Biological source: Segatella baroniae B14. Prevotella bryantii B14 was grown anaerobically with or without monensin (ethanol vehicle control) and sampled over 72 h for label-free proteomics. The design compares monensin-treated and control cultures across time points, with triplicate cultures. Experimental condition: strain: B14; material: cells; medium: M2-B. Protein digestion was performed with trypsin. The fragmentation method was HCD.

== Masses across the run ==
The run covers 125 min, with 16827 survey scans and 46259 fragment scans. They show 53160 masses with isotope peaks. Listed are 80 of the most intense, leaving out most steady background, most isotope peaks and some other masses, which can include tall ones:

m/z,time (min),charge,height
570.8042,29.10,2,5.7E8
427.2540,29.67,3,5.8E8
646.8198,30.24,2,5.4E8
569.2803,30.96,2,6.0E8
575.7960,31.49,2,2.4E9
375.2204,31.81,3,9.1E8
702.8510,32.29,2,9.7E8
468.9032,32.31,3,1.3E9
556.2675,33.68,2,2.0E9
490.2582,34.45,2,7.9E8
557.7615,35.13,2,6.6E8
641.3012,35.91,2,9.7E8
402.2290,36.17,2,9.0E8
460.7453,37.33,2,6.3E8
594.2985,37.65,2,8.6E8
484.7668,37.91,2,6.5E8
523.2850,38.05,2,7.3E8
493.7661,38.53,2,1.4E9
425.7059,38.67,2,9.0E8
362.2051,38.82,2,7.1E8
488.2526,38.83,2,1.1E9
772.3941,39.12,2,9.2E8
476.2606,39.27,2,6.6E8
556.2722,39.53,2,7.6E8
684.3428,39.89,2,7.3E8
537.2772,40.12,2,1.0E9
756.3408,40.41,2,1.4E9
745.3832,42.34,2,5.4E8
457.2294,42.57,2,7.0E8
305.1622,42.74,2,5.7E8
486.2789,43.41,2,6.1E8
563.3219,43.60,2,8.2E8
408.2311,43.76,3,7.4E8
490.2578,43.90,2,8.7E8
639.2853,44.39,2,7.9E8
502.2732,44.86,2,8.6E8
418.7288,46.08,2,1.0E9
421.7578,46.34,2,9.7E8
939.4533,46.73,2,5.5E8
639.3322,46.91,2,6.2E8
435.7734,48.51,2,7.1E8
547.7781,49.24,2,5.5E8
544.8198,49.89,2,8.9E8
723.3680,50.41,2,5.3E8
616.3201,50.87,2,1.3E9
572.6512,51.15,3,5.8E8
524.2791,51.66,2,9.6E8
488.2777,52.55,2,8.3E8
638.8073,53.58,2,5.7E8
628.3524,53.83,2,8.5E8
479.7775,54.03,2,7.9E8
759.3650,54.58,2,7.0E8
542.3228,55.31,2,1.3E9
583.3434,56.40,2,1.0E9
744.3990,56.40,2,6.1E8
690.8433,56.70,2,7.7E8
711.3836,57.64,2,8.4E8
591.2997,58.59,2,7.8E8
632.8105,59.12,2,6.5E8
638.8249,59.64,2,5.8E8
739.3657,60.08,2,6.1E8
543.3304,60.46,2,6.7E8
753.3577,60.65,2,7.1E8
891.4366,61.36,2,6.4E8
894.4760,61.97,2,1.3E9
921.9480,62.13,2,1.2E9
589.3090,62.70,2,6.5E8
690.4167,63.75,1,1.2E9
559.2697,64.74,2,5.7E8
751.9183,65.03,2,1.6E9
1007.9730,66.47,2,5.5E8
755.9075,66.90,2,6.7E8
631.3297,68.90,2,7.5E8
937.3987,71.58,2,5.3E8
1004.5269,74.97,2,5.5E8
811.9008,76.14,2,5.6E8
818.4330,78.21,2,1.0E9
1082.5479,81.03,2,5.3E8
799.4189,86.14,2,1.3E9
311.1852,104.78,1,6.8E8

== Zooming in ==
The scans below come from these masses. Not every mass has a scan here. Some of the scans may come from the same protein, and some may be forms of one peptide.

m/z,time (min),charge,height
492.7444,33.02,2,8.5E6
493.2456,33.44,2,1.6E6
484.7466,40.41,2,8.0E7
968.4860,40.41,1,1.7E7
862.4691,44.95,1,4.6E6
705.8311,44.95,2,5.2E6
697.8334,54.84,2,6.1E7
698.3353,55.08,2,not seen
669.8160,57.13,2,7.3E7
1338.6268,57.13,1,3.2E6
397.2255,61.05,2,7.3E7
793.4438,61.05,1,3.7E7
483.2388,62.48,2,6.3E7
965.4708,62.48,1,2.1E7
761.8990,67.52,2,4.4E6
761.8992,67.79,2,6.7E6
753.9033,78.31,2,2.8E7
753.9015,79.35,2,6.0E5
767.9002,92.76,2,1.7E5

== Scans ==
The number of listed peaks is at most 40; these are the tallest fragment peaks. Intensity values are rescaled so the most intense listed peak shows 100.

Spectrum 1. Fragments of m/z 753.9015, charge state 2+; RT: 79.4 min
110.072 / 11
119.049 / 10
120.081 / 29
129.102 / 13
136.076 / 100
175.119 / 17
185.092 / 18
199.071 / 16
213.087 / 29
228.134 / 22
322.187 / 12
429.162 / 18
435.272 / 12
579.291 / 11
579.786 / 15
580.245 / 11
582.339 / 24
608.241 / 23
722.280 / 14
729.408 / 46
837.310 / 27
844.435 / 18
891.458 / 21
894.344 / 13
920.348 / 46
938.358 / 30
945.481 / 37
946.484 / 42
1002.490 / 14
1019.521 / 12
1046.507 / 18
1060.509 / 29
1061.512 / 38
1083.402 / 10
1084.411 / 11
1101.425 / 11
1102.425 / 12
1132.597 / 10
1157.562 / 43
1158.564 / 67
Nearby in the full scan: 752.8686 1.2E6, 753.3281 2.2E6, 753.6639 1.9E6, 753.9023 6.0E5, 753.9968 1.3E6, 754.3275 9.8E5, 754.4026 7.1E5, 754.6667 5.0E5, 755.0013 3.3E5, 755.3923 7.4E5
Candidate sequences:
1. GVAFIQGLMGESIGK	0.90
Protein: Endopeptidase PepO (pepO, D8DW82, Segatella baroniae)
Fragment annotation: 120.081 [imm(F)], 228.134 [b3], 891.458 [y9], 1002.490 [y10-NH3], 129.102 [a2], 1019.521 [y10], 1132.597 [y11]

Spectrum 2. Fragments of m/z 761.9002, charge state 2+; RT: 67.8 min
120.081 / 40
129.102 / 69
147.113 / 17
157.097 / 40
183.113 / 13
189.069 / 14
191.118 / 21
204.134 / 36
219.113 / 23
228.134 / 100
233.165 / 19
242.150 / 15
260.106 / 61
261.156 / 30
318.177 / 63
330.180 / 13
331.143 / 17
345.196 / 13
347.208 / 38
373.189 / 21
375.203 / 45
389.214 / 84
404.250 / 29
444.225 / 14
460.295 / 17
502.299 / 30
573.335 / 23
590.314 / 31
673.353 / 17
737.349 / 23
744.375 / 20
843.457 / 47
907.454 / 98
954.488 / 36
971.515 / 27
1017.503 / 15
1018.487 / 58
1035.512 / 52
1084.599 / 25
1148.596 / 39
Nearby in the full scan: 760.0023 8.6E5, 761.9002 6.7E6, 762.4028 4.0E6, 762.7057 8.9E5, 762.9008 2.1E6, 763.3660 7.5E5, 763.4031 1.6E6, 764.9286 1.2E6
Compared with scan 1, this peptide measures about 16.00 Da heavier. Recurring here: that scan's b3. Shifted by that mass: scan 1's y9 to 907.454, y10 to 1035.512, y11 to 1148.596.
Candidate sequences:
1. GVAFIQGLM[Oxidation]GESIGK	0.99
Protein: Endopeptidase PepO (pepO, D8DW82, Segatella baroniae)
Fragment annotation: 228.134 [b3], 907.454 [y9], 129.102 [a2], 1018.487 [y10-NH3], 1035.512 [y10], 843.457 [y9-CH4SO], 375.203 [b4], 120.081 [imm(F)], 157.097 [b2], 1148.596 [y11], 347.208 [a4], 204.134 [y2], 590.314 [y6], 404.250 [y4], 971.515 [y10-CH4SO], 1084.599 [y11-CH4SO], 737.349 [y7], 219.113 [AF internal], 191.118 [AF-CO internal], 147.113 [y1], 673.353 [y7-CH4SO], 242.150 [IQ internal], 1017.503 [y10-H2O]

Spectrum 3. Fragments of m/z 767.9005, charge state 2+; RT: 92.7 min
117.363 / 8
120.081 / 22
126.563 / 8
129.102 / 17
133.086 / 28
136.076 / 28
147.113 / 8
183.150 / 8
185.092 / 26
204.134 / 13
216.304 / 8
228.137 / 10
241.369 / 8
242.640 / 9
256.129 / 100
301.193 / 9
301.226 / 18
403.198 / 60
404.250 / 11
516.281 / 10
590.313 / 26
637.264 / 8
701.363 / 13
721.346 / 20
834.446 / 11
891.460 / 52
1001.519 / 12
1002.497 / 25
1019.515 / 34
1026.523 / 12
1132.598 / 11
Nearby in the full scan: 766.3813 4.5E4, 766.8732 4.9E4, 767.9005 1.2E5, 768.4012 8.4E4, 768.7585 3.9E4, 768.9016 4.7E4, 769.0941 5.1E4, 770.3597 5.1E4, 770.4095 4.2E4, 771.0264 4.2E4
Against scan 1, this peptide measures about 28.00 Da heavier. The peaks in common include scan 1's y9, y10 and y11. Shifted by that mass: that scan's b3 to 256.129.
Candidate sequences:
1. [Formyl]-GVAFIQGLMGESIGK	0.90
Protein: Endopeptidase PepO (pepO, D8DW82, Segatella baroniae)
Fragment annotation: 256.129 [b3], 403.198 [b4], 891.460 [y9], 1019.515 [y10], 185.092 [b2], 590.313 [y6], 1002.497 [b10], 120.081 [imm(F)], 721.346 [y7], 129.102 [y1-H2O], 204.134 [y2], 701.363 [b7], 1001.519 [y10-H2O], 1132.598 [y11], 404.250 [y4], 834.446 [y8], 228.137 [a3], 516.281 [b5], 147.113 [y1]

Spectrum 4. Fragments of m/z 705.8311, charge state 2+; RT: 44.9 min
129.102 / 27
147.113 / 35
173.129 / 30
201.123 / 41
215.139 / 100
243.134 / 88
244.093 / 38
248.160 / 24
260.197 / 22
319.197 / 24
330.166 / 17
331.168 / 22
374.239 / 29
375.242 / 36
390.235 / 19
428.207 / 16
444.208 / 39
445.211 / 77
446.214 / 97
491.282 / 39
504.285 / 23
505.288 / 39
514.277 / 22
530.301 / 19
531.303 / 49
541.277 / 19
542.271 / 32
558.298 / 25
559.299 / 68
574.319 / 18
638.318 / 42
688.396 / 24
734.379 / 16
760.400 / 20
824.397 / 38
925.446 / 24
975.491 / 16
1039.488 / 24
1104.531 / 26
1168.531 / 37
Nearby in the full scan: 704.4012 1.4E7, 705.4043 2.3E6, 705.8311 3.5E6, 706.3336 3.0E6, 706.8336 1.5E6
Candidate sequences:
1. IEENTWM[Oxidation]TAATK	0.99
Protein: Endopeptidase PepO (pepO, D8DW82, Segatella baroniae)
Fragment annotation: 215.139 [a2], 243.134 [b2], 638.318 [y6], 491.282 [y5], 824.397 [y7], 1168.531 [y10], 147.113 [y1], 129.102 [y1-H2O], 1104.531 [y10-CH4SO], 1039.488 [y9], 248.160 [y2], 925.446 [y8], 319.197 [y3], 760.400 [y7-CH4SO], 390.235 [y4], 574.319 [y6-CH4SO], 975.491 [y9-CH4SO]

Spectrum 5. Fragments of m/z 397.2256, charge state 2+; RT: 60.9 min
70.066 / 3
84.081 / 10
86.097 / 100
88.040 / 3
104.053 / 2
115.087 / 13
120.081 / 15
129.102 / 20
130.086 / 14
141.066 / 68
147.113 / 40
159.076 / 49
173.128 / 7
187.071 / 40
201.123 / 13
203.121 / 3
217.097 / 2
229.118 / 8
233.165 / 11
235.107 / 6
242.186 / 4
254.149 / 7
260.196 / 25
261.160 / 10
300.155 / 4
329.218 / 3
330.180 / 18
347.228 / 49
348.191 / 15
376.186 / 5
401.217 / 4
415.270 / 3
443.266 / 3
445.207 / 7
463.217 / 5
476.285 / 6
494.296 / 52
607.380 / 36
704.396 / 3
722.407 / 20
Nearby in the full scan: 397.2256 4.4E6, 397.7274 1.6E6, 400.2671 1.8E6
Candidate sequences:
1. ADLFSLK	0.99
Protein: Endopeptidase PepO (pepO, D8DW82, Segatella baroniae)
Fragment annotation: 86.097 [imm(L/I)], 494.296 [y4], 347.228 [y3], 159.076 [a2], 147.113 [y1], 187.071 [b2], 607.380 [y5], 260.196 [y2], 129.102 [y1-H2O], 722.407 [y6], 330.180 [LFS-H2O internal], 120.081 [imm(F)], 348.191 [LFS internal], 130.086 [y1-NH3], 201.123 [SL internal], 233.165 [LF-CO internal], 84.081 [imm(K-NH3)], 261.160 [LF internal], 229.118 [DL internal], 173.128 [SL-CO internal], 235.107 [FS internal], 476.285 [y4-H2O], 376.186 [DLF internal], 463.217 [DLFS internal], 300.155 [b3], 242.186 [y2-H2O], 704.396 [y6-H2O], 88.040 [imm(D)], 329.218 [y3-H2O], 217.097 [FS-H2O internal]

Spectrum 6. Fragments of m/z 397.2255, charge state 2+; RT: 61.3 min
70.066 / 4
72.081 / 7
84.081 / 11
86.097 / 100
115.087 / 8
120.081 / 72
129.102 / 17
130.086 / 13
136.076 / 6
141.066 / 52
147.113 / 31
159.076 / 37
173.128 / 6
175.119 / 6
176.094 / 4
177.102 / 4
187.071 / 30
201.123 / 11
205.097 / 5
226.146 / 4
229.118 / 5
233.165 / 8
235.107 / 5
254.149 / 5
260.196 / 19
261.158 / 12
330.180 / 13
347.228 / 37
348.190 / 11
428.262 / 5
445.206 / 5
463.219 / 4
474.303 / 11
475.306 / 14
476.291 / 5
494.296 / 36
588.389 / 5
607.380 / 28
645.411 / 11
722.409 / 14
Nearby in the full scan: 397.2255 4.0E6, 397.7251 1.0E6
Same precursor as scan 5 and at about the same time. Shared peaks include scan 5's b2, y1, y2, y3, y4, y5 and y6.
Candidate sequences:
1. ADLFSLK	0.99
Protein: Endopeptidase PepO (pepO, D8DW82, Segatella baroniae)
Fragment annotation: 86.097 [imm(L/I)], 120.081 [imm(F)], 347.228 [y3], 159.076 [a2], 494.296 [y4], 147.113 [y1], 187.071 [b2], 607.380 [y5], 260.196 [y2], 129.102 [y1-H2O], 722.409 [y6], 130.086 [y1-NH3], 330.180 [LFS-H2O internal], 261.158 [LF internal], 201.123 [SL internal], 84.081 [imm(K-NH3)], 348.190 [LFS internal], 233.165 [LF-CO internal], 173.128 [SL-CO internal], 229.118 [DL internal], 476.291 [y4-H2O], 235.107 [FS internal], 463.219 [DLFS internal]

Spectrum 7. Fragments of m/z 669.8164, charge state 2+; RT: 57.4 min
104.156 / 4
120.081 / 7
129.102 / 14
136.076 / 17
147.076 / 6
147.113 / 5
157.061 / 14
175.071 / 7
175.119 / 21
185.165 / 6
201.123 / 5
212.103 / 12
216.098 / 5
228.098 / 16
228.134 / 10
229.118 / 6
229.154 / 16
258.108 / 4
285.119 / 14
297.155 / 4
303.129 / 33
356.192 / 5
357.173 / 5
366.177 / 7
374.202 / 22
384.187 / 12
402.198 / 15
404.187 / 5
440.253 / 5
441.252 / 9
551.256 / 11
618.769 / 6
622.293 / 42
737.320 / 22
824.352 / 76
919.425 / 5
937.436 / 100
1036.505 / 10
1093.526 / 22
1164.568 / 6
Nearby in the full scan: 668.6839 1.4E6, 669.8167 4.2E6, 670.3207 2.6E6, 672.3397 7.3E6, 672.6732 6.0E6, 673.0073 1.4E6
Candidate sequences:
1. SSAGVLSDAFNDR	0.99
Protein: Endopeptidase PepO (pepO, D8DW82, Segatella baroniae)
Fragment annotation: 937.436 [y8], 824.352 [y7], 622.293 [y5], 303.129 [b4], 737.320 [y6], 374.202 [a5], 1093.526 [y10], 175.119 [y1], 228.098 [b3-H2O], 402.198 [b5], 285.119 [b4-H2O], 157.061 [b2-H2O], 384.187 [b5-H2O], 551.256 [y4], 1036.505 [y9], 228.134 [AGV internal], 120.081 [imm(F)], 175.071 [b2], 147.076 [a2], 1164.568 [y11], 201.123 [LS internal], 919.425 [y8-H2O], 216.098 [SAG internal], 404.187 [y3]

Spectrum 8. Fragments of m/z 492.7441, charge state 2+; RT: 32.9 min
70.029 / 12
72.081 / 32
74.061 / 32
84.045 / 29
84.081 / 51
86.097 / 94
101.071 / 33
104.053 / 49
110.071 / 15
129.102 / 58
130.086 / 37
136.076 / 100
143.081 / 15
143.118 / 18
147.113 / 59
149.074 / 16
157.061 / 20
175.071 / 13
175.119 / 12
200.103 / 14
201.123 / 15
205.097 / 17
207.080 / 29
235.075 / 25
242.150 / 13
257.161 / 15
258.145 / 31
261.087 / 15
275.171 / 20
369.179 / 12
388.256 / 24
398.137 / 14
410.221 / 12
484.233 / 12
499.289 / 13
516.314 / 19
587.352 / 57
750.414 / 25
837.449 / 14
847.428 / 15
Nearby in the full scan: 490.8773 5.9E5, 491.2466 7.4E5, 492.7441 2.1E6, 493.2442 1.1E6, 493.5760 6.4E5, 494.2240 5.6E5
Candidate sequences:
1. M[Oxidation]SYAQLQK	0.99
Protein: Endopeptidase PepO (pepO, D8DW82, Segatella baroniae)
Fragment annotation: 136.076 [imm(Y)], 86.097 [imm(L/I)], 147.113 [y1], 129.102 [y1-H2O], 587.352 [y5], 84.081 [imm(K-NH3)], 104.053 [imm(M)], 130.086 [y1-NH3], 101.071 [imm(Q)], 258.145 [y2-NH3], 207.080 [a2], 84.045 [imm(Q-NH3)], 235.075 [b2], 750.414 [y6], 388.256 [y3], 275.171 [y2], 516.314 [y4], 257.161 [y2-H2O], 398.137 [b3], 837.449 [y7], 200.103 [AQ internal], 242.150 [QL internal], 499.289 [y4-NH3], 410.221 [y7-H2O(2+)], 484.233 [p-NH3(2+)]

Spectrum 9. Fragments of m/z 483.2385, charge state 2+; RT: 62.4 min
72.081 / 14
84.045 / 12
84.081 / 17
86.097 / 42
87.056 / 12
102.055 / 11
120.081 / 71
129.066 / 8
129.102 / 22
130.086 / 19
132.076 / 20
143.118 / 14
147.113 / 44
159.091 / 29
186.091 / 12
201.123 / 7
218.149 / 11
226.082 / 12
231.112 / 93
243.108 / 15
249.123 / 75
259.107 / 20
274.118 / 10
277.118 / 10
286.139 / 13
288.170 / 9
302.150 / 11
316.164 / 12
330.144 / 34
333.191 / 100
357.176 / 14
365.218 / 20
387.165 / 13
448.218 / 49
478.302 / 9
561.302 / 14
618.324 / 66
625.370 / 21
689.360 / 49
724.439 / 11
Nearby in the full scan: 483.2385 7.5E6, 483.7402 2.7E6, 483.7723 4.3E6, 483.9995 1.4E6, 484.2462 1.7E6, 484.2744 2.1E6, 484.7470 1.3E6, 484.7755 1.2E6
Candidate sequences:
1. EFAGIDWK	0.99
Protein: Endopeptidase PepO (pepO, D8DW82, Segatella baroniae)
Fragment annotation: 333.191 [y2], 249.123 [a2], 120.081 [imm(F)], 618.324 [y5], 689.360 [y6], 448.218 [y3], 147.113 [y1], 86.097 [imm(L/I)], 330.144 [b3-H2O], 159.091 [imm(W)], 129.102 [y1-H2O], 259.107 [b2-H2O], 130.086 [y1-NH3], 84.081 [imm(K-NH3)], 357.176 [AGID internal], 561.302 [y4], 387.165 [b4-H2O], 286.139 [GID internal], 84.045 [imm(E-H2O)], 316.164 [y2-NH3], 102.055 [a1], 277.118 [b2], 129.066 [AG internal]
Further peaks fit a co-eluting peptide: NQVFLFAK, charge 2, m/z 483.77; its peaks: 218.149 [y2], 243.108 [b2], 365.218 [y3], 478.302 [y4], 625.370 [y5], 724.439 [y6]

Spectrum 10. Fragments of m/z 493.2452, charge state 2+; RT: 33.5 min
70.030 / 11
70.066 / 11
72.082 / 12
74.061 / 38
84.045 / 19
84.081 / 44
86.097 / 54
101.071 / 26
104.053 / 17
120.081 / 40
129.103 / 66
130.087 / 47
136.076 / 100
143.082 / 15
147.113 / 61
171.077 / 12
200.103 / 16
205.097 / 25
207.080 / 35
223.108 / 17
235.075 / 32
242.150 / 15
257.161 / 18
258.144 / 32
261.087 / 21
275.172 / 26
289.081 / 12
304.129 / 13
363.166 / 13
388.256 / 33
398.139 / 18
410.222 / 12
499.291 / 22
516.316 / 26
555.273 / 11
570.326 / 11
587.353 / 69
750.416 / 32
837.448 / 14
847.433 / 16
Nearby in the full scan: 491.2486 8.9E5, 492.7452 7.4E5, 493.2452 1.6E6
Candidate sequences:
1. M[Oxidation]SYAQLQK as its M+1 isotope	0.99
Protein: Endopeptidase PepO (pepO, D8DW82, Segatella baroniae)
Fragment annotation: 136.076 [imm(Y)], 587.353 [y5], 129.103 [y1-H2O], 147.113 [y1], 86.097 [imm(L/I)], 130.087 [y1-NH3], 84.081 [imm(K-NH3)], 207.080 [a2], 388.256 [y3], 750.416 [y6], 258.144 [y2-NH3], 235.075 [b2], 516.316 [y4], 101.071 [imm(Q)], 275.172 [y2], 499.291 [y4-NH3], 84.045 [imm(Q-NH3)], 257.161 [y2-H2O], 398.139 [b3], 104.053 [imm(M)], 200.103 [AQ internal], 242.150 [QL internal], 837.448 [y7], 363.166 [YAQ internal], 171.077 [b2-CH4SO], 410.222 [y7-H2O(2+)], 570.326 [y5-NH3]

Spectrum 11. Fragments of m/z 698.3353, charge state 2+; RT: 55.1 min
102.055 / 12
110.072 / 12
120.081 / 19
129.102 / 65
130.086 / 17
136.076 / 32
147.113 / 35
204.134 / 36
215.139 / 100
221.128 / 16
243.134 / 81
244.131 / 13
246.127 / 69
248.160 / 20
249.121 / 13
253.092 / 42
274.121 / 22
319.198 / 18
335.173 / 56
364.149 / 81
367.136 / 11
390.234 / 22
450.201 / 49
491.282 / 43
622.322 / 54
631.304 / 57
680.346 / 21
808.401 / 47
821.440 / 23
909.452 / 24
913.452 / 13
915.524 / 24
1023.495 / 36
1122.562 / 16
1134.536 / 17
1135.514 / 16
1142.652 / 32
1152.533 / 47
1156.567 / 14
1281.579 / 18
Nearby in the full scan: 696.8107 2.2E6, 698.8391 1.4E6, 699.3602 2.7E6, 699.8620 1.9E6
Candidate sequences:
1. IEENTWMTAATK as its M+1 isotope	0.99
Protein: Endopeptidase PepO (pepO, D8DW82, Segatella baroniae)
Fragment annotation: 215.139 [a2], 243.134 [b2], 129.102 [y1-H2O], 622.322 [y6], 808.401 [y7], 1152.533 [y10], 491.282 [y5], 1023.495 [y9], 147.113 [y1], 909.452 [y8], 390.234 [y4], 248.160 [y2], 1281.579 [y11], 319.198 [y3], 130.086 [y1-NH3], 1135.514 [y10-NH3], 244.131 [TAA internal], 102.055 [imm(E)]

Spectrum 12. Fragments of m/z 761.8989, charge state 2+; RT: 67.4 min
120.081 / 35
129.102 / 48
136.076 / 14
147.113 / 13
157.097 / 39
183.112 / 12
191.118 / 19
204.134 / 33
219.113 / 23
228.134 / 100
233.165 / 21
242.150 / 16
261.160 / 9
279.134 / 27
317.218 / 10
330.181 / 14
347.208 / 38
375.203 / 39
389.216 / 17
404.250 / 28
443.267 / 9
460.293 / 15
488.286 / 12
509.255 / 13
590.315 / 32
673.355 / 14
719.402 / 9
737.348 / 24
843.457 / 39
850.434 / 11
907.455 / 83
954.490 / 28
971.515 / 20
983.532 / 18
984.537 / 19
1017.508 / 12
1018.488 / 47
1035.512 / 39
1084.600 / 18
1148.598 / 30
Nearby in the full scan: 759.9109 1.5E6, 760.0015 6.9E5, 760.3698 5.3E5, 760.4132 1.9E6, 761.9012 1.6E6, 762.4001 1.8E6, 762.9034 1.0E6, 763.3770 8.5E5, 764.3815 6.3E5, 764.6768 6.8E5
The same precursor as scan 2 and at about the same time. The peaks in common include that scan's y1, y2, y4, y6, y7, y9, y10 and y11.
Candidate sequences:
1. GVAFIQGLM[Oxidation]GESIGK	0.99
Protein: Endopeptidase PepO (pepO, D8DW82, Segatella baroniae)
Fragment annotation: 228.134 [b3], 907.455 [y9], 129.102 [a2], 1018.488 [y10-NH3], 1035.512 [y10], 375.203 [b4], 157.097 [b2], 843.457 [y9-CH4SO], 347.208 [a4], 120.081 [imm(F)], 204.134 [y2], 590.315 [y6], 1148.598 [y11], 404.250 [y4], 737.348 [y7], 219.113 [AF internal], 233.165 [FI-CO internal], 971.515 [y10-CH4SO], 191.118 [AF-CO internal], 1084.600 [y11-CH4SO], 389.216 [FIQ internal], 242.150 [IQ internal], 460.293 [a5], 673.355 [y7-CH4SO], 509.255 [y10-H2O(2+)], 147.113 [y1], 1017.508 [y10-H2O], 488.286 [b5], 850.434 [y8], 317.218 [y3], 261.160 [FI internal]

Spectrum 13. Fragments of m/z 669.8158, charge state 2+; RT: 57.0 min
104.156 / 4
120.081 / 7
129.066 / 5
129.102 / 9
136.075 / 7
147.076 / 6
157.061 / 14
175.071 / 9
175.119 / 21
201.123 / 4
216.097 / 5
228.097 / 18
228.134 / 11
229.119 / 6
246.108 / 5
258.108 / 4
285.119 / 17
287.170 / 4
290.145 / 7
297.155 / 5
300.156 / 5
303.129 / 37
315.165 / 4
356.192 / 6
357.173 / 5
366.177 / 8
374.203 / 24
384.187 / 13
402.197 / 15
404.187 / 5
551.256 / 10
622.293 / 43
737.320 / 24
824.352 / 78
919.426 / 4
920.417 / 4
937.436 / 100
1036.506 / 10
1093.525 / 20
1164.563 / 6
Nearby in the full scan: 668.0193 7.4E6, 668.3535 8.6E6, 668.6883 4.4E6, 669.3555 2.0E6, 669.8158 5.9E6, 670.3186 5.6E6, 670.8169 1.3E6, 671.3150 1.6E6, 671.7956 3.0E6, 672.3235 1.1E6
Same precursor as scan 7 and at about the same time. Recurring here: that scan's y4, y5, y6, y7, y8, y9, y10 and y11.
Candidate sequences:
1. SSAGVLSDAFNDR	0.99
Protein: Endopeptidase PepO (pepO, D8DW82, Segatella baroniae)
Fragment annotation: 937.436 [y8], 824.352 [y7], 622.293 [y5], 303.129 [b4], 374.203 [a5], 737.320 [y6], 175.119 [y1], 1093.525 [y10], 228.097 [b3-H2O], 285.119 [b4-H2O], 402.197 [b5], 157.061 [b2-H2O], 384.187 [b5-H2O], 228.134 [AGV internal], 551.256 [y4], 1036.506 [y9], 175.071 [b2], 120.081 [imm(F)], 290.145 [y2], 147.076 [a2], 1164.563 [y11], 404.187 [y3], 129.066 [AG internal], 216.097 [SAG internal], 246.108 [b3], 201.123 [LS internal], 920.417 [y8-NH3], 919.426 [y8-H2O], 315.165 [SAGV internal]

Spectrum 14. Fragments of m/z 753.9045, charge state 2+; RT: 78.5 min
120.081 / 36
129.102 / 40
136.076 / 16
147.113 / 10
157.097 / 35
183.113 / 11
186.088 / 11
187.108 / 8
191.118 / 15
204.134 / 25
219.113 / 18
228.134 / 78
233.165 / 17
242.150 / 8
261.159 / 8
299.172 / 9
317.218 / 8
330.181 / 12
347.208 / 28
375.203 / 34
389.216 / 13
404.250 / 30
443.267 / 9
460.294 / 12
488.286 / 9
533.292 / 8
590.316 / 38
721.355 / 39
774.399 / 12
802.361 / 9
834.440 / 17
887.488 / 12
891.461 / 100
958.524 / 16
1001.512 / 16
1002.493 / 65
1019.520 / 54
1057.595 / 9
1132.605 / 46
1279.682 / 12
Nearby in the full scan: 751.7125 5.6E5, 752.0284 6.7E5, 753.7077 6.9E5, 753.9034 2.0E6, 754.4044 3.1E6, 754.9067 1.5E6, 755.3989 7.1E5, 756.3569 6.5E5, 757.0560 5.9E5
The same precursor as scan 1. The peaks in common include that scan's b3, y9, y10 and y11.
Candidate sequences:
1. GVAFIQGLMGESIGK	0.99
Protein: Endopeptidase PepO (pepO, D8DW82, Segatella baroniae)
Fragment annotation: 891.461 [y9], 228.134 [b3], 1002.493 [y10-NH3], 1019.520 [y10], 1132.605 [y11], 129.102 [a2], 721.355 [y7], 590.316 [y6], 120.081 [imm(F)], 157.097 [b2], 375.203 [b4], 404.250 [y4], 347.208 [a4], 204.134 [y2], 219.113 [AF internal], 834.440 [y8], 233.165 [FI-CO internal], 1001.512 [y10-H2O], 191.118 [AF-CO internal], 389.216 [FIQ internal], 460.294 [a5], 1279.682 [y12], 186.088 [QG internal], 147.113 [y1], 299.172 [IQG internal], 488.286 [b5], 187.108 [y2-NH3], 261.159 [FI internal], 242.150 [IQ internal], 317.218 [y3], 533.292 [y5]

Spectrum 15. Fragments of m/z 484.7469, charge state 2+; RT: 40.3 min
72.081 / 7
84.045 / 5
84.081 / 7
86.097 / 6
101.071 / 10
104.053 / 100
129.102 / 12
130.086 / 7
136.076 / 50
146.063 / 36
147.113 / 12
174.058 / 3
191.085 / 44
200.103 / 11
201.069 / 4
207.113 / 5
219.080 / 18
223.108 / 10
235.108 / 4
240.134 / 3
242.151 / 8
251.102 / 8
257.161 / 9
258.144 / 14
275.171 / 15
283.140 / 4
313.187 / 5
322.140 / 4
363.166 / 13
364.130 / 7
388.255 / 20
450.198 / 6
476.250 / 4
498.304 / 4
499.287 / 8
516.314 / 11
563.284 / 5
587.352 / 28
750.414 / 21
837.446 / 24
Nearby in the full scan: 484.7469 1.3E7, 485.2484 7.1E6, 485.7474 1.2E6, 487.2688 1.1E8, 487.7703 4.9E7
Compared with scan 8, this peptide measures about 15.99 Da lighter. The peaks in common include that scan's y1, y2, y3, y4, y5, y6 and y7. Shifted by that mass: scan 8's b2 to 219.080.
Candidate sequences:
1. MSYAQLQK	0.99
Protein: Endopeptidase PepO (pepO, D8DW82, Segatella baroniae)
Fragment annotation: 104.053 [imm(M)], 136.076 [imm(Y)], 191.085 [a2], 587.352 [y5], 837.446 [y7], 750.414 [y6], 388.255 [y3], 219.080 [b2], 275.171 [y2], 258.144 [y2-NH3], 363.166 [YAQ internal], 129.102 [y1-H2O], 147.113 [y1], 516.314 [y4], 200.103 [AQ internal], 101.071 [imm(Q)], 223.108 [SY-CO internal], 257.161 [y2-H2O], 242.151 [QL internal], 499.287 [y4-NH3], 251.102 [SY internal], 84.081 [imm(K-NH3)], 364.130 [b3-H2O], 130.086 [y1-NH3], 450.198 [SYAQ internal], 86.097 [imm(L/I)], 313.187 [AQL internal], 84.045 [imm(Q-NH3)], 207.113 [YA-CO internal], 498.304 [y4-H2O], 476.250 [YAQL internal], 201.069 [b2-H2O], 322.140 [SYA internal], 235.108 [YA internal]

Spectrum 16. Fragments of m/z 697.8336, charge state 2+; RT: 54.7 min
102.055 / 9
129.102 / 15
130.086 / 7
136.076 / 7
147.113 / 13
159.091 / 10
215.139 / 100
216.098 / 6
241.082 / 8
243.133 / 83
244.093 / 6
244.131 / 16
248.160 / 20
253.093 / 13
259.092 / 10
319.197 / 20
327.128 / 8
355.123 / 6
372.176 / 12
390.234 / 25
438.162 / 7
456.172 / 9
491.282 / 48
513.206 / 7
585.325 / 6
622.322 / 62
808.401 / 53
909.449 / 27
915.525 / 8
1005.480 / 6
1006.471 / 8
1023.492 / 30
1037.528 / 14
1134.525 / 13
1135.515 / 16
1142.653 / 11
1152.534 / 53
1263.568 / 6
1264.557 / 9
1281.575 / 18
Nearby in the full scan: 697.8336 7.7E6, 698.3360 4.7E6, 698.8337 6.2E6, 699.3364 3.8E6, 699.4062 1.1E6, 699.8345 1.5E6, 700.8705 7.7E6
Against scan 4, the neutral mass is about 15.99 Da lighter. Recurring here: that scan's b2, y1, y2, y3, y4 and y5. Moved by the same mass: that scan's y6 to 622.322, y7 to 808.401, y8 to 909.449, y9 to 1023.492, y10 to 1152.534.
Candidate sequences:
1. IEENTWMTAATK	0.99
Protein: Endopeptidase PepO (pepO, D8DW82, Segatella baroniae)
Fragment annotation: 215.139 [a2], 243.133 [b2], 622.322 [y6], 808.401 [y7], 1152.534 [y10], 491.282 [y5], 1023.492 [y9], 909.449 [y8], 390.234 [y4], 248.160 [y2], 319.197 [y3], 1281.575 [y11], 244.131 [TAA internal], 1135.515 [y10-NH3], 129.102 [y1-H2O], 1134.525 [y10-H2O], 147.113 [y1], 372.176 [b3], 159.091 [imm(W)], 259.092 [EE internal], 102.055 [imm(E)], 1264.557 [y11-NH3], 1006.471 [y9-NH3], 241.082 [EE-H2O internal], 130.086 [y1-NH3], 244.093 [EN internal], 1263.568 [y11-H2O], 216.098 [NT internal], 1005.480 [y9-H2O]

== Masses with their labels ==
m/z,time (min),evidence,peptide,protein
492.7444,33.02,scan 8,M[Oxidation]SYAQLQK,pepO
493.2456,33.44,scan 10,M[Oxidation]SYAQLQK as its M+1 isotope,pepO
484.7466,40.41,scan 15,MSYAQLQK,pepO
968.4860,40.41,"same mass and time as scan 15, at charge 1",MSYAQLQK,pepO
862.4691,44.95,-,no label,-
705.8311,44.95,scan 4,IEENTWM[Oxidation]TAATK,pepO
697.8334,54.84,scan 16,IEENTWMTAATK,pepO
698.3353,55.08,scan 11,IEENTWMTAATK as its M+1 isotope,pepO
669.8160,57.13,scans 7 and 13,SSAGVLSDAFNDR,pepO
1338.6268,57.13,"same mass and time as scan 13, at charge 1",SSAGVLSDAFNDR,pepO
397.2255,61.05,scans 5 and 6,ADLFSLK,pepO
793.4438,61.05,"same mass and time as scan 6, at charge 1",ADLFSLK,pepO
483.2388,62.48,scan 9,EFAGIDWK,pepO
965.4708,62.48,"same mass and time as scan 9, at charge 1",EFAGIDWK,pepO
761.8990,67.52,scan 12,GVAFIQGLM[Oxidation]GESIGK,pepO
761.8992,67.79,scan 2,GVAFIQGLM[Oxidation]GESIGK,pepO
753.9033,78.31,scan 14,GVAFIQGLMGESIGK,pepO
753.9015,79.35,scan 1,GVAFIQGLMGESIGK,pepO
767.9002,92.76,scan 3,[Formyl]-GVAFIQGLMGESIGK,pepO

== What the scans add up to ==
- Scans 1, 2, 3, 4, 5, 6, 7, 8, 9, 10, 11, 12, 13, 14, 15 and 16: 6 peptides of Endopeptidase PepO (pepO, D8DW82, Segatella baroniae). These scans cover residues 248-263, 296-302, 312-324, 345-359 and 389-400 of its 676 residues.